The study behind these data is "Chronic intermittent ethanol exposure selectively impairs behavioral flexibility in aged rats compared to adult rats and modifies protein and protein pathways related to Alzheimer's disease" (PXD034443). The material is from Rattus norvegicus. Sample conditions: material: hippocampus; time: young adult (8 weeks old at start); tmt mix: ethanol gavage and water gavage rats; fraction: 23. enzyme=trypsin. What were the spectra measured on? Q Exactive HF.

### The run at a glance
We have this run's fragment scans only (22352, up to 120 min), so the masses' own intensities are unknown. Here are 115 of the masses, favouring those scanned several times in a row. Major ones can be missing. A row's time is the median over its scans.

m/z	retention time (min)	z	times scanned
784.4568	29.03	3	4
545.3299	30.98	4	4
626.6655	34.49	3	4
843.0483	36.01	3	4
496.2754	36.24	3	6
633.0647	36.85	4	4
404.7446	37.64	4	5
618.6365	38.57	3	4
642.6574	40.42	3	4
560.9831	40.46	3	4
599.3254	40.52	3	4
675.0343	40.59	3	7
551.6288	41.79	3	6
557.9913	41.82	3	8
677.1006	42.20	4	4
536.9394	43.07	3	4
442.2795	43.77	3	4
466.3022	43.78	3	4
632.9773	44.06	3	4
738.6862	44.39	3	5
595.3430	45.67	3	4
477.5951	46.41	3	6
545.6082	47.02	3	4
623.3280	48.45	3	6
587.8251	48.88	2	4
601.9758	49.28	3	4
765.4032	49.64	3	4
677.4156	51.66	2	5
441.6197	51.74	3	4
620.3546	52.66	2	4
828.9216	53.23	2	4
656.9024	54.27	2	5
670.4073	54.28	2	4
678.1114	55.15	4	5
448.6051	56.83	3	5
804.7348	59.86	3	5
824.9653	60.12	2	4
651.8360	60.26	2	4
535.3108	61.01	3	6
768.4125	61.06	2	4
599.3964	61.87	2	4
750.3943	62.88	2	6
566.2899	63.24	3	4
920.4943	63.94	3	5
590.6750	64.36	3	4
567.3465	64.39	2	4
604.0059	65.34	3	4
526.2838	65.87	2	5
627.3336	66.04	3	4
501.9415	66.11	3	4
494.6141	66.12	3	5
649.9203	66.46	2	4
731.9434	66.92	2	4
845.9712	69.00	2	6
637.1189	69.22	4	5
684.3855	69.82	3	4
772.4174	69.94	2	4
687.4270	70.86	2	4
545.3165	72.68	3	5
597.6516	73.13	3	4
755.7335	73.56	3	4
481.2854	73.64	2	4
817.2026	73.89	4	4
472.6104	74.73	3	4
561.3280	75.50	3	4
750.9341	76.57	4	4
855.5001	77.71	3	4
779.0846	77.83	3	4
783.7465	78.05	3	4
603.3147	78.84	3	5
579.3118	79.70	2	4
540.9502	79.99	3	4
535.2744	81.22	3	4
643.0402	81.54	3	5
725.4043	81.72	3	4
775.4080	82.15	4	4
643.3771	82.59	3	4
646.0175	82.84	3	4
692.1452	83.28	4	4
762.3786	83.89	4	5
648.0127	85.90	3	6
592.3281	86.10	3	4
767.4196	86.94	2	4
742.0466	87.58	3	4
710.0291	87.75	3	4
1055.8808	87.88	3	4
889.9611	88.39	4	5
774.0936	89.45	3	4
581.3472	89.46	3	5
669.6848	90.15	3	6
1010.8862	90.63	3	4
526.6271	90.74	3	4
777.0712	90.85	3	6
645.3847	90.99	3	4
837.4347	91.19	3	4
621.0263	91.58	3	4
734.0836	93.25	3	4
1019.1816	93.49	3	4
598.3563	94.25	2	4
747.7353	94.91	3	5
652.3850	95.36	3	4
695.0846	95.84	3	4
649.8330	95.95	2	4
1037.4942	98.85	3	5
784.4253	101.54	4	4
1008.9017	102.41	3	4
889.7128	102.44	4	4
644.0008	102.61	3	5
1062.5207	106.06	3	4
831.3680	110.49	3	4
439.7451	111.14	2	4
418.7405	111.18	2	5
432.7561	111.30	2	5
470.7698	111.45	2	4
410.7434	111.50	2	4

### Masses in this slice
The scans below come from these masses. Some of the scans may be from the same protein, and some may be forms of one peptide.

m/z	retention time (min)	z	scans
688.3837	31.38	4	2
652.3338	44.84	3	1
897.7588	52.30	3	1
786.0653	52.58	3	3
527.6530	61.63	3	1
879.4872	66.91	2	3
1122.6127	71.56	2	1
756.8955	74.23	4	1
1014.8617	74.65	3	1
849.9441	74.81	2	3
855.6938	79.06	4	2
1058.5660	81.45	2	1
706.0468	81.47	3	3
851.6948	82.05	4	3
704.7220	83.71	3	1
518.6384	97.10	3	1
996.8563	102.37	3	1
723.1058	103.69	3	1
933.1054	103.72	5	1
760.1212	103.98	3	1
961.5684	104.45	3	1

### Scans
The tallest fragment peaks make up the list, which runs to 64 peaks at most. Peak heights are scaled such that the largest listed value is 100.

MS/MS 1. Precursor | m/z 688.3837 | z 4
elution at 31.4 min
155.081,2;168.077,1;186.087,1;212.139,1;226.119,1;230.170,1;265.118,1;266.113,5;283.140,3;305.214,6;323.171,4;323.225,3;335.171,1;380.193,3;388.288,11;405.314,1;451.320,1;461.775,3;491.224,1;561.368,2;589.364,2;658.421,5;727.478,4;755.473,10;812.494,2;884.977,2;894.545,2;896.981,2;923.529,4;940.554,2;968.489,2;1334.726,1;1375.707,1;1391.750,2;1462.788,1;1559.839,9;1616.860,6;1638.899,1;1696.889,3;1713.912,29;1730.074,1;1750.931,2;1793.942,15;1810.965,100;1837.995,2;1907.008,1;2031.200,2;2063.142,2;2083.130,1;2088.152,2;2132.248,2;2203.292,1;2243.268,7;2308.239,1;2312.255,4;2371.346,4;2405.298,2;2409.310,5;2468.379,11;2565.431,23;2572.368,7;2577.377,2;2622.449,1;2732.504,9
Proposed peptide: QGPPQK(tmtpro)PPGPAGPIRQASQAGPGPR
Estimated confidence: 99%
Runners-up: none found
Matched peaks: y10 at 968.49, y13 +PIR at 1334.73, y14 +G at 1391.75, y15 +A at 1462.79, y16 +P at 1559.84, y17 +G at 1616.86, y18 +P at 1713.91, y19 +P at 1810.97, y20 +K(tmtpro) at 2243.27, y21 +Q at 2371.35, y22 +P at 2468.38, y23 +P at 2565.43, y24 +G at 2622.45, b2 +QG at 186.09, b3 +P at 283.14, b4 +P at 380.19, b6 +QK(tmtpro) at 940.55, y18-NH3 at 1696.89, y19-NH3 at 1793.94, y19-H2O^2 at 896.98, b2-H2O at 168.08, b3-NH3 at 266.11, b5-NH3 at 491.22, b6-NH3 at 923.53, b6-H2O^2 at 461.78, b21-NH3 at 2308.24, b22-NH3 at 2405.30, internal-GP at 155.08, internal-PQ at 226.12, internal-PPQ at 323.17, internal-QK(tmtpro) at 561.37, internal-PQK(tmtpro) at 658.42, internal-PPQK(tmtpro) at 755.47, tag ion at 305.21

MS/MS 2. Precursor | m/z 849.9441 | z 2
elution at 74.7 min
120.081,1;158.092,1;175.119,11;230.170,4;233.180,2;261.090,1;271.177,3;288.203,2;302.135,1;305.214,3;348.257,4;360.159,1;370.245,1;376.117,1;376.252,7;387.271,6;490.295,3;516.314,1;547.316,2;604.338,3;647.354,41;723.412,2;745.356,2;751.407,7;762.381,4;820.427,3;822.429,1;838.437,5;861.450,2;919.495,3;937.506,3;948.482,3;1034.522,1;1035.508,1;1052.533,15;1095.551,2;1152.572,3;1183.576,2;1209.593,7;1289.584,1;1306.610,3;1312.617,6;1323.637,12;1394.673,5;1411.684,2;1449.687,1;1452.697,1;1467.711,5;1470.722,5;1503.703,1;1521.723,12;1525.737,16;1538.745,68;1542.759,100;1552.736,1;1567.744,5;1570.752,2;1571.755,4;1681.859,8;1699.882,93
Proposed peptide: (tmtpro)-ANGGFSVDMEVLR
Estimated confidence: 99%
Runners-up: none found
Matched peaks: y1 +R at 175.12, y2 +L at 288.20, y3 +V at 387.27, y4 +E at 516.31, y5 +M at 647.35, y6 +D at 762.38, y7 +V at 861.45, y8 +S at 948.48, y9 +F at 1095.55, y10 +G at 1152.57, y11 +G at 1209.59, y12 +N at 1323.64, b1 +(tmtpro)-A at 376.25, b2 +N at 490.30, b3 +G at 547.32, b4 +G at 604.34, b5 +F at 751.41, b6 +S at 838.44, b7 +V at 937.51, b8 +D at 1052.53, b9 +M at 1183.58, b10 +E at 1312.62, b11 +V at 1411.68, y1-NH3 at 158.09, y2-NH3 at 271.18, y3-NH3 at 370.25, y6-NH3 at 745.36, y12-NH3 at 1306.61, b6-H2O at 820.43, b7-H2O at 919.50, b8-H2O at 1034.52, b8-NH3 at 1035.51, a1 at 348.26, a5 at 723.41, internal-SVD at 302.14, internal-MEV at 360.16, internal-DME at 376.12, imm F at 120.08, tag ion at 305.21

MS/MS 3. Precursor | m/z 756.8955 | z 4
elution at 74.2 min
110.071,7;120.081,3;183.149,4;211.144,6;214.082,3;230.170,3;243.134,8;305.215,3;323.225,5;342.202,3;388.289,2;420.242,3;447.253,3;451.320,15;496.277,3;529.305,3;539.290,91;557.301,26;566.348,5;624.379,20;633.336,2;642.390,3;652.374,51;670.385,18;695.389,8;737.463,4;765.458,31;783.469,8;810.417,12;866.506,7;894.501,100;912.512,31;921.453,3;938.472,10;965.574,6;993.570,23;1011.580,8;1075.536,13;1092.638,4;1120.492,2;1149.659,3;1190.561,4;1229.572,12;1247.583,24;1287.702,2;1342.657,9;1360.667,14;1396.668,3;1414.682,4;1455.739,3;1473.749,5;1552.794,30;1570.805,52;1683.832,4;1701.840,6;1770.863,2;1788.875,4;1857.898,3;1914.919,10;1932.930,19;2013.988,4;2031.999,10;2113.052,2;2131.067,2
Proposed peptide: not identified

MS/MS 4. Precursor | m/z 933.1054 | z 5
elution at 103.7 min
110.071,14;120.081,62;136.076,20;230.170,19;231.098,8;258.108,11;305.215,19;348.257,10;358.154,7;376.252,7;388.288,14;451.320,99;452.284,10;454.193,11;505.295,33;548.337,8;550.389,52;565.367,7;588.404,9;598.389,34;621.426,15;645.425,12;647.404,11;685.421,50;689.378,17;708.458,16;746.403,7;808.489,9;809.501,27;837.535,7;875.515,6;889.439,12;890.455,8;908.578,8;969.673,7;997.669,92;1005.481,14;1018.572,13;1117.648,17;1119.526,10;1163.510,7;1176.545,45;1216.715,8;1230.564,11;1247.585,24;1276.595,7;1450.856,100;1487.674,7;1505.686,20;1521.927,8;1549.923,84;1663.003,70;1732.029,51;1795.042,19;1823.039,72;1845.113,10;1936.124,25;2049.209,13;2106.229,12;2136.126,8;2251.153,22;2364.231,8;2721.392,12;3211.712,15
Proposed peptide: (tmtpro)-FLK(tmtpro)PPGSDVLC(cam)ILGAGVQAYSHYEIFTEQFSFK(tmtpro)
Estimated confidence: 90%
Runners-up: none found
Matched peaks: y1 +K(tmtpro) at 451.32, y2 +F at 598.39, y3 +S at 685.42, b1 +(tmtpro)-F at 452.28, b2 +L at 565.37, b3 +K(tmtpro) at 997.67, b8 at 1450.86, b9 +V at 1549.92, b10 +L at 1663.00, b11 +C(cam) at 1823.04, b12 +I at 1936.12, b13 +L at 2049.21, b14 +G at 2106.23, b16^2 +AG at 1117.65, b24 at 3211.71, a3 at 969.67, a9 at 1521.93, a11 at 1795.04, internal-TE at 231.10, internal-EQ at 258.11, internal-PPGSD at 454.19, imm H at 110.07, imm F at 120.08, imm Y at 136.08, tag ion at 305.22

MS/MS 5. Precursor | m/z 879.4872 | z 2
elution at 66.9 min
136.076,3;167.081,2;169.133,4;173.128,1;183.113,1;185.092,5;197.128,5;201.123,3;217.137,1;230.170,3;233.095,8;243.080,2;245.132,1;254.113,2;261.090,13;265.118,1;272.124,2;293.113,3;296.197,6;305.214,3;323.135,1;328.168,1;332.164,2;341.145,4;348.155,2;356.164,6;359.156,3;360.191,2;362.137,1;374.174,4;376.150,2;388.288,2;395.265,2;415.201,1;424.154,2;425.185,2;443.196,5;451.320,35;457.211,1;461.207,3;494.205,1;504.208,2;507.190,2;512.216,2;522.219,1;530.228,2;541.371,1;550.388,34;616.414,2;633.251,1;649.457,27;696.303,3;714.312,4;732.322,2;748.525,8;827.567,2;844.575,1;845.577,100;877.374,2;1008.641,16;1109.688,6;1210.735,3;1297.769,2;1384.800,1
Proposed peptide: EMLSSTTYPVVVK(tmtpro)
Estimated confidence: 99%
Runners-up: none found
Matched peaks: y1 +K(tmtpro) at 451.32, y2 +V at 550.39, y3 +V at 649.46, y4 +V at 748.53, y5 +P at 845.58, y6 +Y at 1008.64, y7 +T at 1109.69, y8 +T at 1210.74, y9 +S at 1297.77, y10 +S at 1384.80, b2 +EM at 261.09, b3 +L at 374.17, b4 +S at 461.21, b2-H2O at 243.08, b3-H2O at 356.16, b4-H2O at 443.20, b5-H2O at 530.23, b7-H2O at 732.32, a2 at 233.10, internal-PV-CO at 169.13, internal-LS-CO at 173.13, internal-LS-H2O at 183.11, internal-PV at 197.13, internal-LS at 201.12, internal-ML-CO at 217.14, internal-ML at 245.13, internal-TY at 265.12, internal-PVV at 296.20, internal-MLS at 332.16, internal-YPV at 360.19, internal-PVVV at 395.27, imm Y at 136.08, tag ion at 305.21

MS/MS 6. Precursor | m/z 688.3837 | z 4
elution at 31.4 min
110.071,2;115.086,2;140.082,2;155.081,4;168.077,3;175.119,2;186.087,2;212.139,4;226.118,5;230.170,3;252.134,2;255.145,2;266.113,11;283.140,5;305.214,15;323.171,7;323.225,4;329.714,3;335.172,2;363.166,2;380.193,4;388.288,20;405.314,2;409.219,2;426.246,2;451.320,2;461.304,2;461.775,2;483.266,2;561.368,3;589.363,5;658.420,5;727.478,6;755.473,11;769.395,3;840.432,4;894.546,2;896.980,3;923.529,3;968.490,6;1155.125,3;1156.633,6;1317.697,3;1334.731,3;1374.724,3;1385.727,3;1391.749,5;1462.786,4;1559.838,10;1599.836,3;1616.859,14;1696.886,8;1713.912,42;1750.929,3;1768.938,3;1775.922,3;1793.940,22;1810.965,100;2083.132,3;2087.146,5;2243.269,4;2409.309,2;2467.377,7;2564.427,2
The same precursor as scan 1 and at about the same time. Shared peaks include scan 1's y13, y14, y15, y16, y17, y18, y19 and y20.
Proposed peptide: QGPPQK(tmtpro)PPGPAGPIRQASQAGPGPR
Estimated confidence: 99%
Runners-up: none found
Matched peaks: y1 +R at 175.12, y4 +PGP at 426.25, y5 +G at 483.27, y8 +SQA at 769.40, y9 +A at 840.43, y10 +Q at 968.49, y13 +PIR at 1334.73, y14 +G at 1391.75, y15 +A at 1462.79, y16 +P at 1559.84, y17 +G at 1616.86, y18 +P at 1713.91, y19 +P at 1810.97, y20 +K(tmtpro) at 2243.27, b2 +QG at 186.09, b3 +P at 283.14, b4 +P at 380.19, y4-NH3 at 409.22, y13-NH3 at 1317.70, y14-NH3 at 1374.72, y17-NH3 at 1599.84, y18-NH3 at 1696.89, y19-NH3 at 1793.94, y19-H2O^2 at 896.98, b2-H2O at 168.08, b3-NH3 at 266.11, b4-NH3 at 363.17, b6-NH3 at 923.53, b6-H2O^2 at 461.78, a3 at 255.15, internal-GP at 155.08, internal-PQ at 226.12, internal-GPP at 252.13, internal-PPQ at 323.17, internal-QK(tmtpro) at 561.37, internal-PQK(tmtpro) at 658.42, internal-PPQK(tmtpro) at 755.47, tag ion at 305.21

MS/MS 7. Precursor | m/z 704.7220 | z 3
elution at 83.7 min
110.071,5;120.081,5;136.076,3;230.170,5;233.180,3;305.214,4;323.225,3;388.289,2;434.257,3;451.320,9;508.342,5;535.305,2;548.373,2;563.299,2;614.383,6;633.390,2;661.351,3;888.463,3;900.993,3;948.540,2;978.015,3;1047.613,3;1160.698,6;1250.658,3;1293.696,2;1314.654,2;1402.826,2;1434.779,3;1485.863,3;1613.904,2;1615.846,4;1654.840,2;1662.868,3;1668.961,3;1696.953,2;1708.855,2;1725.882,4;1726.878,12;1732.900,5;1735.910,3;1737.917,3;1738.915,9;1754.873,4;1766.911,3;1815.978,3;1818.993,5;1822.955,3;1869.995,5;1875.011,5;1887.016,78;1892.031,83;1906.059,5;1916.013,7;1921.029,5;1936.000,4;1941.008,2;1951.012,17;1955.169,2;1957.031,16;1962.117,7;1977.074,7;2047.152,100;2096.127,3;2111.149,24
Proposed peptide: no peptide assigned

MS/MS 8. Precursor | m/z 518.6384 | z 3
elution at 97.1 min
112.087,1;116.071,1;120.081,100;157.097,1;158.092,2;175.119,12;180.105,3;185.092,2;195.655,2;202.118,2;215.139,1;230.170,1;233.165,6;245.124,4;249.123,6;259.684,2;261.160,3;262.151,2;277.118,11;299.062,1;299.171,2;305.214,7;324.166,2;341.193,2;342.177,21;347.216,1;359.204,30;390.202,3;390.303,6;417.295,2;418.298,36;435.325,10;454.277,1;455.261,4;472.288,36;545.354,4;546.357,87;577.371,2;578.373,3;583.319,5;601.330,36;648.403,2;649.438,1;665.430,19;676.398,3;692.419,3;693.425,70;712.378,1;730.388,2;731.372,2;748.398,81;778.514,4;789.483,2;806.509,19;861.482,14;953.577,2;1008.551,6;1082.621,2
Proposed peptide: (tmtpro)-LQFLFELPSR
Estimated confidence: 99%
Runners-up: none found
Matched peaks: y1 +R at 175.12, y2 +S at 262.15, y3 +P at 359.20, y3^2 at 180.11, y4 +L at 472.29, y5 +E at 601.33, y6 +F at 748.40, y7 +L at 861.48, y8 +F at 1008.55, b1 +(tmtpro)-L at 418.30, b2 +Q at 546.36, b3 +F at 693.43, b4 +L at 806.51, b5 +F at 953.58, b6 +E at 1082.62, y1-NH3 at 158.09, y2-NH3 at 245.12, y3-H2O at 341.19, y3-NH3 at 342.18, y4-H2O at 454.28, y4-NH3 at 455.26, y5-H2O at 583.32, y6-H2O at 730.39, y6-NH3 at 731.37, b3-NH3 at 676.40, b4-NH3 at 789.48, a1 at 390.30, a3 at 665.43, a4 at 778.51, internal-PS-CO at 157.10, internal-PS at 185.09, internal-FL-CO at 233.17, internal-FE-CO at 249.12, internal-FL at 261.16, internal-FE at 277.12, internal-LFE at 390.20, imm R-NH3 at 112.09, imm F at 120.08, tag ion at 305.21

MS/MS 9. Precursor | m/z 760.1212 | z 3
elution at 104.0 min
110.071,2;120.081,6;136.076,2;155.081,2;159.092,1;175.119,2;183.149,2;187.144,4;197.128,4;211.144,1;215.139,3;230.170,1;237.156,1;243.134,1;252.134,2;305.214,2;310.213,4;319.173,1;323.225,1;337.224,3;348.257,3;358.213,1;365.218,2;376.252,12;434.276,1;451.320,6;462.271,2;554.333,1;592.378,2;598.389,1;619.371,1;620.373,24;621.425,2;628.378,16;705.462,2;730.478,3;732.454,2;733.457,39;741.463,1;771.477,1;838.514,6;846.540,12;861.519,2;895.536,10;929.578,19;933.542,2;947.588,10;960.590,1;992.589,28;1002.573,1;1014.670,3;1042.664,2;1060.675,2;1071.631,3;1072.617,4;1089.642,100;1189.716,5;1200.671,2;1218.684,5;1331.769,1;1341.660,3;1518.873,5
Proposed peptide: (tmtpro)-APFLLTLEPPGPLPLVSGR
Estimated confidence: 99%
Runners-up: none found
Matched peaks: y1 +R at 175.12, y3 +SG at 319.17, y6 +PLV at 628.38, y7 +L at 741.46, y8 +P at 838.51, y9 +G at 895.54, y10 +P at 992.59, y11 +P at 1089.64, y12 +E at 1218.68, y13 +L at 1331.77, b1 +(tmtpro)-A at 376.25, b3 +PF at 620.37, b4 +L at 733.46, b5 +L at 846.54, b6 +T at 947.59, b7 +L at 1060.68, b8 +E at 1189.72, y11-H2O at 1071.63, y11-NH3 at 1072.62, y12-H2O at 1200.67, b6-H2O at 929.58, b7-H2O at 1042.66, a1 at 348.26, a3 at 592.38, a4 at 705.46, internal-PG at 155.08, internal-PL-CO at 183.15, internal-LT-CO at 187.14, internal-LT-H2O at 197.13, internal-PL at 211.14, internal-LT at 215.14, internal-LE at 243.13, internal-PPG at 252.13, internal-PLV at 310.21, internal-PFL at 358.21, internal-PGPL at 365.22, internal-PPGPL at 462.27, imm F at 120.08, tag ion at 305.21

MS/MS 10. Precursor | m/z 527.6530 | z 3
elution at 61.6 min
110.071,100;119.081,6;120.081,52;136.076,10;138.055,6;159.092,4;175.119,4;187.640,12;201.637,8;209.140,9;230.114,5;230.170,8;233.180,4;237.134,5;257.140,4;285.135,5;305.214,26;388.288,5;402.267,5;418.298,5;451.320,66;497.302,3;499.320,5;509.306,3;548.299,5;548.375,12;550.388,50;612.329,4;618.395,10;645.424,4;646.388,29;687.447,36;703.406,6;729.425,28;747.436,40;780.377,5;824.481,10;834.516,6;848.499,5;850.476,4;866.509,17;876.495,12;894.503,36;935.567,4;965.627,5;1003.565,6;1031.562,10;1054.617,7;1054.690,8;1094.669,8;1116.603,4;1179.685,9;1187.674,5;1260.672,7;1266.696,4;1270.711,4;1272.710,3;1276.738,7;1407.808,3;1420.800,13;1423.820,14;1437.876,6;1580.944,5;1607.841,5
Proposed peptide: (tmtpro)-PPFTFHVK(tmtpro)
Estimated confidence: 99%
Runners-up: none found
Matched peaks: y1 +K(tmtpro) at 451.32, y2 +V at 550.39, y3 +H at 687.45, y4 +F at 834.52, y5 +T at 935.57, y7 +PF at 1179.69, b1 +(tmtpro)-P at 402.27, b2 +P at 499.32, b3 +F at 646.39, b4 +T at 747.44, b5 +F at 894.50, b6 +H at 1031.56, b4-H2O at 729.43, b5-H2O at 876.50, a3 at 618.40, a5 at 866.51, a6 at 1003.57, p at 1580.94, internal-HV-CO at 209.14, internal-HV at 237.13, internal-FH-CO at 257.14, internal-FH at 285.14, imm H at 110.07, imm F at 120.08, tag ion at 305.21

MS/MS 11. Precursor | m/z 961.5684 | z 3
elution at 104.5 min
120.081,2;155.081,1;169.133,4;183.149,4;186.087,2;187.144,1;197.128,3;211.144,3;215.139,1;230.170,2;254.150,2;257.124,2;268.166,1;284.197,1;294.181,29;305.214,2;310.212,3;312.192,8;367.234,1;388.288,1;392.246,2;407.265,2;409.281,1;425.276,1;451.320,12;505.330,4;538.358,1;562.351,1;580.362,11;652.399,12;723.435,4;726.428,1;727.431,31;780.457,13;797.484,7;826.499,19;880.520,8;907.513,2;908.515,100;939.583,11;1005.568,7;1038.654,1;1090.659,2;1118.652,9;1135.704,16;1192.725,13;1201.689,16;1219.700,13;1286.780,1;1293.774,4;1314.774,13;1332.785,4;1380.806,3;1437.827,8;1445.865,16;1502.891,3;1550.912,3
Proposed peptide: (tmtpro)-SLFAGQPLTILGSTGPVLVFEK(tmtpro)
Estimated confidence: 99%
Runners-up: none found
Matched peaks: y1 +K(tmtpro) at 451.32, y2 +E at 580.36, y3 +F at 727.43, y4 +V at 826.50, y5 +L at 939.58, y6 +V at 1038.65, y7 +P at 1135.70, y8 +G at 1192.73, y9 +T at 1293.77, y10 +S at 1380.81, y11 +G at 1437.83, y12 +L at 1550.91, b1 +(tmtpro)-S at 392.25, b2 +L at 505.33, b3 +F at 652.40, b4 +A at 723.44, b5 +G at 780.46, b6 +Q at 908.52, b7 +P at 1005.57, b8 +L at 1118.65, b9 +T at 1219.70, b10 +I at 1332.79, b11 +L at 1445.87, b12 +G at 1502.89, y2-H2O at 562.35, b9-H2O at 1201.69, b10-H2O at 1314.77, a6 at 880.52, a8 at 1090.66, internal-GP at 155.08, internal-PV-CO at 169.13, internal-PL-CO at 183.15, internal-GQ at 186.09, internal-LT-CO at 187.14, internal-PV at 197.13, internal-PL at 211.14, internal-LT at 215.14, internal-GPV at 254.15, internal-AGQ at 257.12, internal-ILG at 284.20, internal-PLT-H2O at 294.18, internal-PVL at 310.21, internal-PLT at 312.19, internal-GPVL at 367.23, internal-PVLV at 409.28, internal-PLTI at 425.28, internal-PLTIL at 538.36, imm F at 120.08, tag ion at 305.21

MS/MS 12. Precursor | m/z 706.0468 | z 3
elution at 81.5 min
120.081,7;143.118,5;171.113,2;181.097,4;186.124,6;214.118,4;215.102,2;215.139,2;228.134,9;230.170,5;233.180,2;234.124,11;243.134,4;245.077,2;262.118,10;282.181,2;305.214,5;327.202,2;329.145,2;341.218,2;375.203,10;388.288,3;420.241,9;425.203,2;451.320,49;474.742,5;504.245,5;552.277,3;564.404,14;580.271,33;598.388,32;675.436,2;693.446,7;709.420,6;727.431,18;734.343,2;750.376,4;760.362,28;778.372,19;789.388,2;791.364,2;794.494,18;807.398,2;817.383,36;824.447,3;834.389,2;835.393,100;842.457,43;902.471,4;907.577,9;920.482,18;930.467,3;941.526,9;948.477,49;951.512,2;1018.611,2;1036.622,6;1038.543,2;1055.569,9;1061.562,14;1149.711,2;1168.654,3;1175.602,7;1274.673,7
Proposed peptide: (tmtpro)-DC(cam)PTGILNVDEFK(tmtpro)
Estimated confidence: 99%
Runners-up: none found
Matched peaks: y1 +K(tmtpro) at 451.32, y2 +F at 598.39, y3 +E at 727.43, y4 +D at 842.46, y5 +V at 941.53, y6 +N at 1055.57, y7 +L at 1168.65, b1 +(tmtpro)-D at 420.24, b2 +C(cam) at 580.27, b4 +PT at 778.37, b5 +G at 835.39, b6 +I at 948.48, b7 +L at 1061.56, b8 +N at 1175.60, b9 +V at 1274.67, y3-H2O at 709.42, y4-H2O at 824.45, y6-NH3 at 1038.54, b4-H2O at 760.36, b5-H2O at 817.38, b6-H2O at 930.47, a2 at 552.28, a4 at 750.38, a5 at 807.40, a6 at 920.48, internal-GI-CO at 143.12, internal-GI at 171.11, internal-NV-CO at 186.12, internal-NV at 214.12, internal-VD at 215.10, internal-LN at 228.13, internal-DE at 245.08, internal-LNV at 327.20, internal-NVD at 329.15, internal-ILN at 341.22, imm F at 120.08, tag ion at 305.21

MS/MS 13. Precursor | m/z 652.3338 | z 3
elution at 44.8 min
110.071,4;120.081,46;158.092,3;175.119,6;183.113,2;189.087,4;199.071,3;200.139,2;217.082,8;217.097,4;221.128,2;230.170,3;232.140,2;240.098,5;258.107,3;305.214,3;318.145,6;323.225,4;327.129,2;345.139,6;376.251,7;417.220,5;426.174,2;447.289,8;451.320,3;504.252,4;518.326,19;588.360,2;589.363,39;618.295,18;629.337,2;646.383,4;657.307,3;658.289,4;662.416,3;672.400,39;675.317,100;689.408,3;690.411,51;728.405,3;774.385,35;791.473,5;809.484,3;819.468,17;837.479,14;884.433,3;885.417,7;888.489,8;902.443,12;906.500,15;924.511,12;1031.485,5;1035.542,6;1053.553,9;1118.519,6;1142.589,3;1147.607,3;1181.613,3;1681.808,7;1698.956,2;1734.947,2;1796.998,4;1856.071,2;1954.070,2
Proposed peptide: (tmtpro)-AAAATFSEQVGGGSGGAGR
Estimated confidence: 99%
Runners-up: none found
Matched peaks: y1 +R at 175.12, y2 +G at 232.14, y5 +GGA at 417.22, y6 +S at 504.25, y8 +GG at 618.30, y9 +G at 675.32, y10 +V at 774.39, y11 +Q at 902.44, y12 +E at 1031.49, y13 +S at 1118.52, b1 +(tmtpro)-A at 376.25, b2 +A at 447.29, b3 +A at 518.33, b4 +A at 589.36, b5 +T at 690.41, b6 +F at 837.48, b7 +S at 924.51, b8 +E at 1053.55, b9 +Q at 1181.61, y1-NH3 at 158.09, y9-H2O at 657.31, y9-NH3 at 658.29, y11-H2O at 884.43, y11-NH3 at 885.42, b5-H2O at 672.40, b6-H2O at 819.47, b7-H2O at 906.50, b8-H2O at 1035.54, a5 at 662.42, a6 at 809.48, internal-SE-CO at 189.09, internal-SE-H2O at 199.07, internal-SE at 217.08, internal-EQ-H2O at 240.10, internal-EQ at 258.11, internal-SEQ-H2O at 327.13, internal-SEQ at 345.14, imm F at 120.08, tag ion at 305.21

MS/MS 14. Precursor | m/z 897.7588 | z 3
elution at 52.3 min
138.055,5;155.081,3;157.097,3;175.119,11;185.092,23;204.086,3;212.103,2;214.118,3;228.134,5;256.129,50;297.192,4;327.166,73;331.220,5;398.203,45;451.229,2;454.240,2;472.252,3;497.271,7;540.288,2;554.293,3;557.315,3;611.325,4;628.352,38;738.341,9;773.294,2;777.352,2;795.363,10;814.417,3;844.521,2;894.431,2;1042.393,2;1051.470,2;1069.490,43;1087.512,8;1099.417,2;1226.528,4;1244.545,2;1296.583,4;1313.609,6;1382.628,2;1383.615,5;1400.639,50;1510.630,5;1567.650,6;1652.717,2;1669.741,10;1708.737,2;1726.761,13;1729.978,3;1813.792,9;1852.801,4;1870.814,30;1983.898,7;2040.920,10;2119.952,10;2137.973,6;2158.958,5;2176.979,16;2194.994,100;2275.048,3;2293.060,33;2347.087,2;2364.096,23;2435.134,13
Proposed peptide: (ac)-AAAAAVGPGLGSGPGDSPEGSEADAPERR
Estimated confidence: 99%
Runners-up: none found
Matched peaks: y1 +R at 175.12, y2 +R at 331.22, y4 +PE at 557.32, y5 +A at 628.35, y7 +AD at 814.42, y10 +GSE at 1087.51, y12 +PE at 1313.61, y13 +S at 1400.64, y16 +PGD at 1669.74, y17 +G at 1726.76, y18 +S at 1813.79, y19 +G at 1870.81, y20 +L at 1983.90, y21 +G at 2040.92, y22 +P at 2137.97, y22^2 at 1069.49, y23 +G at 2194.99, b2 +(ac)-AA at 185.09, b3 +A at 256.13, b4 +A at 327.17, b5 +A at 398.20, b6 +V at 497.27, b7 +G at 554.29, y4-NH3 at 540.29, y5-NH3 at 611.33, y12-NH3 at 1296.58, y13-H2O at 1382.63, y13-NH3 at 1383.62, y16-NH3 at 1652.72, y17-H2O at 1708.74, y19-H2O at 1852.80, y22-H2O at 2119.95, y23-H2O at 2176.98, y25-H2O at 2347.09, a2 at 157.10, a3 at 228.13, internal-GP at 155.08, internal-GPG at 212.10, internal-AAA at 214.12, internal-APER at 454.24

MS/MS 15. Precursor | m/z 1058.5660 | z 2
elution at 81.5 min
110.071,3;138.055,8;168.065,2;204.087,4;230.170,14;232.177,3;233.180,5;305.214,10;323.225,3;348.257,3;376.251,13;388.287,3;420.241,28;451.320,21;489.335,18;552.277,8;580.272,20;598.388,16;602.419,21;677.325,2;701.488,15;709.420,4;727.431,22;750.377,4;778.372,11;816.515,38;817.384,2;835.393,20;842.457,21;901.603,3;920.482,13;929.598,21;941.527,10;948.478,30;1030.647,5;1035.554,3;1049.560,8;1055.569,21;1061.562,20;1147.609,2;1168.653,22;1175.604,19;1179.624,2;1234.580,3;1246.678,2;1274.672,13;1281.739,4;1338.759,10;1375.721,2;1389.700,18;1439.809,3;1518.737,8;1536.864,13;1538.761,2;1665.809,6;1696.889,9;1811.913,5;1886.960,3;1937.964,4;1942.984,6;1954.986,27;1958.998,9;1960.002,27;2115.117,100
Same neutral mass as scan 12, at another charge and at about the same time. Recurring here: that scan's b9, y1, y2, y3, y4, y5, y6 and y7.
Proposed peptide: (tmtpro)-DC(cam)PTGILNVDEFK(tmtpro)
Estimated confidence: 99%
Runners-up: none found
Matched peaks: y1 +K(tmtpro) at 451.32, y2 +F at 598.39, y3 +E at 727.43, y4 +D at 842.46, y5 +V at 941.53, y6 +N at 1055.57, y7 +L at 1168.65, y8 +I at 1281.74, y9 +G at 1338.76, y10 +T at 1439.81, y11 +P at 1536.86, y12 +C(cam) at 1696.89, b1 +(tmtpro)-D at 420.24, b2 +C(cam) at 580.27, b3 +P at 677.33, b4 +T at 778.37, b5 +G at 835.39, b6 +I at 948.48, b7 +L at 1061.56, b8 +N at 1175.60, b9 +V at 1274.67, b10 +D at 1389.70, b11 +E at 1518.74, b12 +F at 1665.81, y3-H2O at 709.42, b5-H2O at 817.38, a2 at 552.28, a4 at 750.38, a6 at 920.48, a8 at 1147.61, a9 at 1246.68, p-H2O^2 at 1049.56, tag ion at 305.21

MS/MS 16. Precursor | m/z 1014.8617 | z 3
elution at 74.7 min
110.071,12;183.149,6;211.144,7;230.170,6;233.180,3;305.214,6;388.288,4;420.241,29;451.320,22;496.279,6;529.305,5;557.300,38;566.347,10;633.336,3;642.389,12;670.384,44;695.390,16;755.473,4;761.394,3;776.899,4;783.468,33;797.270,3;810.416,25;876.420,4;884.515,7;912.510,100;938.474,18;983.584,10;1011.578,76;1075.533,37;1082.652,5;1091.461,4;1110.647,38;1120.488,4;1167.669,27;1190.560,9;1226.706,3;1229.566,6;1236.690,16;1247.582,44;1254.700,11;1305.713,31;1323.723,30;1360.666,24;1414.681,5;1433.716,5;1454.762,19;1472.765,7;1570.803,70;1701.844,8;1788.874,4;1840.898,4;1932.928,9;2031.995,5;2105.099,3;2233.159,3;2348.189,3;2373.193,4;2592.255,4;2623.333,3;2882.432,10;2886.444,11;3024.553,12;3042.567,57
Proposed peptide: (tmtpro)-DHIIEVVGSSMPLIGDHQDEDK(tmtpro)
Estimated confidence: 99%
Runners-up: none found
Matched peaks: y1 +K(tmtpro) at 451.32, y2 +D at 566.35, y3 +E at 695.39, y4 +D at 810.42, y5 +Q at 938.47, y6 +H at 1075.53, y7 +D at 1190.56, y8 +G at 1247.58, y9 +I at 1360.67, y11 +PL at 1570.80, y12 +M at 1701.84, y13 +S at 1788.87, y15 +GS at 1932.93, y16 +V at 2032.00, y19 +IEV at 2373.19, y21 +HI at 2623.33, b1 +(tmtpro)-D at 420.24, b2 +H at 557.30, b3 +I at 670.38, b4 +I at 783.47, b5 +E at 912.51, b6 +V at 1011.58, b7 +V at 1110.65, b8 +G at 1167.67, b9 +S at 1254.70, b11 +SM at 1472.77, b17 at 2105.10, b18 +Q at 2233.16, b19 +D at 2348.19, b21 +ED at 2592.26, y8-H2O at 1229.57, y11-H2O^2 at 776.90, b9-H2O at 1236.69, b10-H2O at 1323.72, b11-H2O at 1454.76, a2 at 529.31, a3 at 642.39, a4 at 755.47, a5 at 884.52, a6 at 983.58, a7 at 1082.65, a9 at 1226.71, p at 3042.57, internal-PL-CO at 183.15, internal-PL at 211.14, internal-PLIGD at 496.28, internal-PLIGDH at 633.34, imm H at 110.07, tag ion at 305.21

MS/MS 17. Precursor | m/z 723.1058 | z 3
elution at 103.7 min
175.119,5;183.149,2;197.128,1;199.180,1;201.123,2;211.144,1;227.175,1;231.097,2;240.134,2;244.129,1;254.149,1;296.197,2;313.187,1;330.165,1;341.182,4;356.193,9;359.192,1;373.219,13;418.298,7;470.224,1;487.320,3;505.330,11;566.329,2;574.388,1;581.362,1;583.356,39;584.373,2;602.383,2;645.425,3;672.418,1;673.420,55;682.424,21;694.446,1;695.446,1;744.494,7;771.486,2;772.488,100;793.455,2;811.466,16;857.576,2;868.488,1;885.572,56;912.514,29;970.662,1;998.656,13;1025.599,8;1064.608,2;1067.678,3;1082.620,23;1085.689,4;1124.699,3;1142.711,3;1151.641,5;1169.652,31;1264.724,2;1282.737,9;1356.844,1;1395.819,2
Proposed peptide: (tmtpro)-LSPAVLLSGLTEVPIPTR
Estimated confidence: 99%
Runners-up: none found
Matched peaks: y1 +R at 175.12, y3 +PT at 373.22, y5 +PI at 583.36, y6 +V at 682.42, y7 +E at 811.47, y8 +T at 912.51, y9 +L at 1025.60, y10 +G at 1082.62, y11 +S at 1169.65, y12 +L at 1282.74, y13 +L at 1395.82, b1 +(tmtpro)-L at 418.30, b2 +S at 505.33, b3 +P at 602.38, b4 +A at 673.42, b5 +V at 772.49, b6 +L at 885.57, b7 +L at 998.66, b8 +S at 1085.69, b9 +G at 1142.71, b11 +LT at 1356.84, y3-NH3 at 356.19, y5-NH3 at 566.33, y7-H2O at 793.46, y10-H2O at 1064.61, y11-H2O at 1151.64, y12-H2O at 1264.72, b2-H2O at 487.32, b3-H2O at 584.37, b8-H2O at 1067.68, b9-H2O at 1124.70, a3 at 574.39, a4 at 645.43, a5 at 744.49, a6 at 857.58, a7 at 970.66, internal-PI-CO at 183.15, internal-VP at 197.13, internal-LL-CO at 199.18, internal-LS at 201.12, internal-PI at 211.14, internal-LL at 227.18, internal-TE at 231.10, internal-TEV at 330.17, internal-SGLT at 359.19, internal-PAVLLS at 581.36

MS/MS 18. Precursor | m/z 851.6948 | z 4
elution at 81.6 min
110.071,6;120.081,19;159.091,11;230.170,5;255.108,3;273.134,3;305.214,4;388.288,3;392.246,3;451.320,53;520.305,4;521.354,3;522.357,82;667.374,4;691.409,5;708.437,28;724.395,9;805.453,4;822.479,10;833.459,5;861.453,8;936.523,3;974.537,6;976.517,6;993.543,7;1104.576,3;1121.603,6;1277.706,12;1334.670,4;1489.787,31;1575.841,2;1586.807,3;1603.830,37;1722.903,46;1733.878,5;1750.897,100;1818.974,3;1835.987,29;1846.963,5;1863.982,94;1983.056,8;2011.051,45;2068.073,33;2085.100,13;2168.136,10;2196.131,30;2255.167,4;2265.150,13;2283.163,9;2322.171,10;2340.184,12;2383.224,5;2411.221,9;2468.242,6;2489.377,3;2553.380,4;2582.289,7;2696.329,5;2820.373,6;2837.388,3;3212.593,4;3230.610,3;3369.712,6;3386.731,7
Proposed peptide: (tmtpro)-SGAFGHLFRPDNFIFGQSGAGNNWAK(tmtpro)
Estimated confidence: 99%
Runners-up: none found
Matched peaks: y1 +K(tmtpro) at 451.32, y2 +A at 522.36, y3 +W at 708.44, y4 +N at 822.48, y5 +N at 936.52, y6 +G at 993.54, b1 +(tmtpro)-S at 392.25, b3 +GA at 520.31, b4 +F at 667.37, b5 +G at 724.40, b6 +H at 861.45, b7 +L at 974.54, b8 +F at 1121.60, b9 +R at 1277.71, b11 +PD at 1489.79, b12 +N at 1603.83, b13 +F at 1750.90, b14 +I at 1863.98, b15 +F at 2011.05, b16 +G at 2068.07, b17 +Q at 2196.13, b18 +S at 2283.16, b19 +G at 2340.18, b20 +A at 2411.22, b21 +G at 2468.24, b22 +N at 2582.29, b23 +N at 2696.33, y3-NH3 at 691.41, y4-NH3 at 805.45, y6-NH3 at 976.52, y8-NH3 at 1104.58, b12-NH3 at 1586.81, b13-NH3 at 1733.88, b14-NH3 at 1846.96, b18-H2O at 2265.15, b19-H2O at 2322.17, a6 at 833.46, a12 at 1575.84, a13 at 1722.90, a14 at 1835.99, a15 at 1983.06, a17 at 2168.14, a18 at 2255.17, a20 at 2383.22, imm H at 110.07, imm F at 120.08, imm W at 159.09, tag ion at 305.21

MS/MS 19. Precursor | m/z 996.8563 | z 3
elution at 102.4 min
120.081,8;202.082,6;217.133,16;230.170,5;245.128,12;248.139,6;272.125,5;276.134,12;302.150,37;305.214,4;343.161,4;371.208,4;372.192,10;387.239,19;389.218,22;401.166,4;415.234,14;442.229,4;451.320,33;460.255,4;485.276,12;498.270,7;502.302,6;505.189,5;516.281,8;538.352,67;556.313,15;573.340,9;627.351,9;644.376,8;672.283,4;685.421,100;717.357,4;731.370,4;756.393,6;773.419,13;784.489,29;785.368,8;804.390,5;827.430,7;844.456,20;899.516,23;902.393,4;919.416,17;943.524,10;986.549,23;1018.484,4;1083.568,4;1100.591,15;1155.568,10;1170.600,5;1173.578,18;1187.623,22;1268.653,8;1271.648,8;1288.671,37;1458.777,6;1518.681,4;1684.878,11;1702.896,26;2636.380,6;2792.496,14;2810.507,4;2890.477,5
Proposed peptide: QFLLAAEAVDDIPFGITSNSDVFSK(tmtpro)
Estimated confidence: 99%
Runners-up: none found
Matched peaks: y1 +K(tmtpro) at 451.32, y2 +S at 538.35, y3 +F at 685.42, y4 +V at 784.49, y5 +D at 899.52, y6 +S at 986.55, y7 +N at 1100.59, y8 +S at 1187.62, y9 +T at 1288.67, y11 +GI at 1458.78, y13 +PF at 1702.90, b2 +QF at 276.13, b3 +L at 389.22, b4 +L at 502.30, b5 +A at 573.34, b6 +A at 644.38, b7 +E at 773.42, b8 +A at 844.46, b9 +V at 943.52, b11 +DD at 1173.58, y7-NH3 at 1083.57, y8-NH3 at 1170.60, y9-NH3 at 1271.65, y13-H2O at 1684.88, b3-H2O at 371.21, b3-NH3 at 372.19, b4-NH3 at 485.28, b5-NH3 at 556.31, b6-NH3 at 627.35, b7-NH3 at 756.39, b8-NH3 at 827.43, b11-H2O at 1155.57, b12-H2O at 1268.65, a2 at 248.14, internal-SN at 202.08, internal-PF-CO at 217.13, internal-PF at 245.13, internal-AAE at 272.13, internal-PFG at 302.15, internal-AAEA at 343.16, internal-AVDD at 401.17, internal-IPFG at 415.23, internal-PFGIT at 516.28, imm F at 120.08, tag ion at 305.21

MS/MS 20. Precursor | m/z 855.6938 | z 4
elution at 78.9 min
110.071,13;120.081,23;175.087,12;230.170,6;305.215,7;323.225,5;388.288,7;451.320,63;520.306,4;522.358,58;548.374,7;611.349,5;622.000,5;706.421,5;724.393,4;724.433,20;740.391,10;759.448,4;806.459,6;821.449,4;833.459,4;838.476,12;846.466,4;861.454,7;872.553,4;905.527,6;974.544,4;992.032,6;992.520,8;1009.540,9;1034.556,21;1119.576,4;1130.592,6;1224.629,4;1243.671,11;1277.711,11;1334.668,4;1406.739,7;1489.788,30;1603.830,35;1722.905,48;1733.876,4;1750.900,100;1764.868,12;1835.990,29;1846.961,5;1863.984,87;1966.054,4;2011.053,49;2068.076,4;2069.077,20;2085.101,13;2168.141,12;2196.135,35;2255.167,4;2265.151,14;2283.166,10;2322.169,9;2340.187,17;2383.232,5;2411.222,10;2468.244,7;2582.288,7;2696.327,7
Against scan 18, this peptide measures about 16.00 Da heavier. Shared peaks include that scan's b18, b19, b20, b21, b22, b23, y1 and y2. Shifted by that mass: that scan's y3 to 724.43, y4 to 838.48, y6 to 1009.54.
Proposed peptide: (tmtpro)-SGAFGHLFRPDNFIFGQSGAGNNW(ox)AK(tmtpro)
Estimated confidence: 90%
Runners-up: none found
Matched peaks: y1 +K(tmtpro) at 451.32, y2 +A at 522.36, y3 +W(ox) at 724.43, y4 +N at 838.48, y6 +GN at 1009.54, y9 +SGA at 1224.63, b3 +(tmtpro)-SGA at 520.31, b5 +FG at 724.39, b6 +H at 861.45, b7 +L at 974.54, b9 +FR at 1277.71, b11 +PD at 1489.79, b12 +N at 1603.83, b13 +F at 1750.90, b14 +I at 1863.98, b14^3 at 622.00, b15 +F at 2011.05, b16 +G at 2068.08, b17 +Q at 2196.14, b18 +S at 2283.17, b19 +G at 2340.19, b20 +A at 2411.22, b21 +G at 2468.24, b22 +N at 2582.29, b23 +N at 2696.33, y3-H2O at 706.42, y4-NH3 at 821.45, y6-NH3 at 992.52, y10-H2O at 1334.67, b13-NH3 at 1733.88, b14-NH3 at 1846.96, b18-H2O at 2265.15, b19-H2O at 2322.17, a6 at 833.46, a13 at 1722.91, a14 at 1835.99, a17 at 2168.14, a18 at 2255.17, a20 at 2383.23, imm H at 110.07, imm F at 120.08, tag ion at 305.22

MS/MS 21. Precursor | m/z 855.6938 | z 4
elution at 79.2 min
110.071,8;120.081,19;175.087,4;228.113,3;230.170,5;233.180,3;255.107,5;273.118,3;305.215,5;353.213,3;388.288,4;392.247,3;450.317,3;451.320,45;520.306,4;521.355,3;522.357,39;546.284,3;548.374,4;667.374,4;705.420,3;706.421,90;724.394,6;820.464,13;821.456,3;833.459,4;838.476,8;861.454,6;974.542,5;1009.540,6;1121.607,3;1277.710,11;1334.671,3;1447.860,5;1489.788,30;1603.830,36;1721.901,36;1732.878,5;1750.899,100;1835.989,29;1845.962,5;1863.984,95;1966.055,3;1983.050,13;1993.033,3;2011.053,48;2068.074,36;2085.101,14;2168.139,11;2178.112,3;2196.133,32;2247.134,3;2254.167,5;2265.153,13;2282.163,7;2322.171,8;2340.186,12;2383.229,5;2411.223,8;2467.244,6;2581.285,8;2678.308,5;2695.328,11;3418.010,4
Same precursor as scan 20 and at about the same time. Shared peaks include that scan's b16, b17, b19, b20, y1, y2, y4 and y6.
Proposed peptide: (tmtpro)-SGAFGHLFRPDNFIFGQSGAGNNW(ox)AK(tmtpro)
Estimated confidence: 75%
Runners-up: none found
Matched peaks: y1 +K(tmtpro) at 451.32, y2 +A at 522.36, y4 +NW(ox) at 838.48, y6 +GN at 1009.54, b1 +(tmtpro)-S at 392.25, b3 +GA at 520.31, b4 +F at 667.37, b5 +G at 724.39, b6 +H at 861.45, b7 +L at 974.54, b8 +F at 1121.61, b9 +R at 1277.71, b11 +PD at 1489.79, b12 +N at 1603.83, b13 +F at 1750.90, b14 +I at 1863.98, b15 +F at 2011.05, b16 +G at 2068.07, b17 +Q at 2196.13, b19 +SG at 2340.19, b20 +A at 2411.22, y3-H2O at 706.42, y4-H2O at 820.46, y4-NH3 at 821.46, y10-H2O at 1334.67, b13-H2O at 1732.88, b14-H2O at 1845.96, b15-H2O at 1993.03, b17-H2O at 2178.11, b18-H2O at 2265.15, b19-H2O at 2322.17, b23-H2O at 2678.31, a6 at 833.46, a14 at 1835.99, a15 at 1983.05, a17 at 2168.14, a20 at 2383.23, internal-GQS-H2O at 255.11, internal-GQS at 273.12, imm H at 110.07, imm F at 120.08, tag ion at 305.22

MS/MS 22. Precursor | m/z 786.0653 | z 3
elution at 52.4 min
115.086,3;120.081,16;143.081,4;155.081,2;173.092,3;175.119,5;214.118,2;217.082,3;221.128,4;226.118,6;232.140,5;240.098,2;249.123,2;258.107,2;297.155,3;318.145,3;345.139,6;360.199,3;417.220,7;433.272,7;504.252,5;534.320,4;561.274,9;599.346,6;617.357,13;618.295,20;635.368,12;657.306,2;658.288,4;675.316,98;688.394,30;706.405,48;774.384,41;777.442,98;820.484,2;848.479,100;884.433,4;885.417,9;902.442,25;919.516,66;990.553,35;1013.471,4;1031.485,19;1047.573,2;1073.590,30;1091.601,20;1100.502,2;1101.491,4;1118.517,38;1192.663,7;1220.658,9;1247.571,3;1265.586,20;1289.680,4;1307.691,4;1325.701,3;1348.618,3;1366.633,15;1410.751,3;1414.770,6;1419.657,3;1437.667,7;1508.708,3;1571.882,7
Against scan 13, this peptide measures about 401.19 Da heavier. The peaks in common include scan 13's y5, y6, y8, y9, y10, y11, y12 and y13. Moved by the same mass: scan 13's b1 to 777.44 (b5 here), b2 to 848.48 (b6 here), b3 to 919.52 (b7 here), b4 to 990.55 (b8 here), b5 to 1091.60 (b9 here).
Proposed peptide: (tmtpro)-QTTAAAAATFSEQVGGGSGGAGR
Estimated confidence: 99%
Runners-up: none found
Matched peaks: y1 +R at 175.12, y2 +G at 232.14, y4 +GA at 360.20, y5 +G at 417.22, y6 +S at 504.25, y7 +G at 561.27, y8 +G at 618.30, y9 +G at 675.32, y10 +V at 774.38, y11 +Q at 902.44, y12 +E at 1031.49, y13 +S at 1118.52, y14 +F at 1265.59, y15 +T at 1366.63, y16 +A at 1437.67, y17 +A at 1508.71, b1 +(tmtpro)-Q at 433.27, b2 +T at 534.32, b3 +T at 635.37, b4 +A at 706.41, b5 +A at 777.44, b6 +A at 848.48, b7 +A at 919.52, b8 +A at 990.55, b9 +T at 1091.60, b11 +FS at 1325.70, y9-H2O at 657.31, y9-NH3 at 658.29, y11-H2O at 884.43, y11-NH3 at 885.42, y12-H2O at 1013.47, y13-H2O at 1100.50, y13-NH3 at 1101.49, y14-H2O at 1247.57, y15-H2O at 1348.62, y16-H2O at 1419.66, b3-H2O at 617.36, b4-H2O at 688.39, b9-H2O at 1073.59, b10-H2O at 1220.66, b11-H2O at 1307.69, a6 at 820.48, internal-AA-CO at 115.09, internal-AA at 143.08, internal-TA-H2O at 155.08, internal-TA at 173.09, internal-AAA at 214.12, internal-SE at 217.08, internal-TF-CO at 221.13, internal-EQ-H2O at 240.10, internal-TF at 249.12, internal-EQ at 258.11, internal-SEQ at 345.14, imm F at 120.08

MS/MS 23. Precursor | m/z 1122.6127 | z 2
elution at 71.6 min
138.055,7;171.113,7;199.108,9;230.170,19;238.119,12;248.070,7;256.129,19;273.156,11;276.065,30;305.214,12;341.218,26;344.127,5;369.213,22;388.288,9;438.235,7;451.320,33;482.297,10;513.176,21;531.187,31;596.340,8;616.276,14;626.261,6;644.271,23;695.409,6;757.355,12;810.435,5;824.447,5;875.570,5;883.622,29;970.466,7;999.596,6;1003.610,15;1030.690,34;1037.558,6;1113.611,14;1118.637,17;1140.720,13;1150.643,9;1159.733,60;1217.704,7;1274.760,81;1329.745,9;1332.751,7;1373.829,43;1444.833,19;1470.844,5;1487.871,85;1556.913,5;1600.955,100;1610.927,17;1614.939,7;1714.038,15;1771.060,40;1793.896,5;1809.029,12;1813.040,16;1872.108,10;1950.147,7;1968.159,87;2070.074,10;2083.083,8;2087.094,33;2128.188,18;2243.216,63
Proposed peptide: DC(cam)PTGILNVDEFK(tmtpro)K(tmtpro)
Estimated confidence: 99%
Runners-up: none found
Matched peaks: y1 +K(tmtpro) at 451.32, y2 +K(tmtpro) at 883.62, y3 +F at 1030.69, y4 +E at 1159.73, y5 +D at 1274.76, y6 +V at 1373.83, y7 +N at 1487.87, y8 +L at 1600.96, y9 +I at 1714.04, y10 +G at 1771.06, y11 +T at 1872.11, b2 +DC(cam) at 276.07, b5 +PTG at 531.19, b6 +I at 644.27, b7 +L at 757.36, b9 +NV at 970.47, b13 at 1793.90, y7-NH3 at 1470.84, b5-H2O at 513.18, b6-H2O at 626.26, a2 at 248.07, a6 at 616.28, p-H2O^2 at 1113.61, internal-GI at 171.11, internal-PT at 199.11, internal-PTG-H2O at 238.12, internal-PTG at 256.13, internal-ILN at 341.22, internal-PTGI at 369.21, internal-PTGIL at 482.30, internal-PTGILN at 596.34, internal-DEFK(tmtpro) at 824.45, tag ion at 305.21

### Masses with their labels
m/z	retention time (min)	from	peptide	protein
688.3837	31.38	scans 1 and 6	QGPPQK(tmtpro)PPGPAGPIRQASQAGPGPR	Syn1
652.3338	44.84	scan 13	(tmtpro)-AAAATFSEQVGGGSGGAGR	Syn1
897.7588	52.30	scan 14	(ac)-AAAAAVGPGLGSGPGDSPEGSEADAPERR	Vps51
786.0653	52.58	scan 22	(tmtpro)-QTTAAAAATFSEQVGGGSGGAGR	Syn1
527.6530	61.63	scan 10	(tmtpro)-PPFTFHVK(tmtpro)	Cavin1
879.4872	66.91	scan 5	EMLSSTTYPVVVK(tmtpro)	Syn1
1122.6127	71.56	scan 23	DC(cam)PTGILNVDEFK(tmtpro)K(tmtpro)	Hpca
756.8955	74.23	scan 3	unlabelled	-
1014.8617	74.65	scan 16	(tmtpro)-DHIIEVVGSSMPLIGDHQDEDK(tmtpro)	Syn1
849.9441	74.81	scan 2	(tmtpro)-ANGGFSVDMEVLR	Syn1
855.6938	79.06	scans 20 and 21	(tmtpro)-SGAFGHLFRPDNFIFGQSGAGNNW(ox)AK(tmtpro)	Tubb3
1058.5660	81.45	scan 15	(tmtpro)-DC(cam)PTGILNVDEFK(tmtpro)	Hpca
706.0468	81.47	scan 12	(tmtpro)-DC(cam)PTGILNVDEFK(tmtpro)	Hpca
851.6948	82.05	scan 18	(tmtpro)-SGAFGHLFRPDNFIFGQSGAGNNWAK(tmtpro)	Tubb3
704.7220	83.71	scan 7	unlabelled	-
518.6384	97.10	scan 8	(tmtpro)-LQFLFELPSR	Vps51
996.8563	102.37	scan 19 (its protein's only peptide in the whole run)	QFLLAAEAVDDIPFGITSNSDVFSK(tmtpro)	P4hb (rests on one peptide)
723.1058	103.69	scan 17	(tmtpro)-LSPAVLLSGLTEVPIPTR	Slc4a8
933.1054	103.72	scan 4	(tmtpro)-FLK(tmtpro)PPGSDVLC(cam)ILGAGVQAYSHYEIFTEQFSFK(tmtpro)	Crym
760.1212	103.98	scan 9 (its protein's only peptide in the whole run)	(tmtpro)-APFLLTLEPPGPLPLVSGR	Szt2 (rests on one peptide)
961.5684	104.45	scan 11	(tmtpro)-SLFAGQPLTILGSTGPVLVFEK(tmtpro)	Slc4a8 (or a close relative)

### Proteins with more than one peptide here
- Scans 1, 2, 5, 6, 13, 16 and 22: 6 peptides of Synapsin-1 (Syn1, P09951). These scans cover residues 86-108, 157-169, 257-269, 382-403 and 586-610 of its 704 residues.
- Scans 8 and 14: 2 peptides of Vacuolar protein sorting-associated protein 51 homolog (Vps51, A6HZC7). These scans cover residues 2-30 and 177-186 of its 782 residues.
- Scans 11 and 17: 2 peptides of Electroneutral sodium bicarbonate exchanger 1 (Slc4a8, Q6RVG2). These scans cover residues 321-338 and 525-546 of its 1092 residues. 1 of the peptides could also come from a close relative.
- Scans 12, 15 and 23: 2 peptides of Neuron-specific calcium-binding protein hippocalcin (Hpca, P84076). These scans cover residues 37-50 of its 193 residues.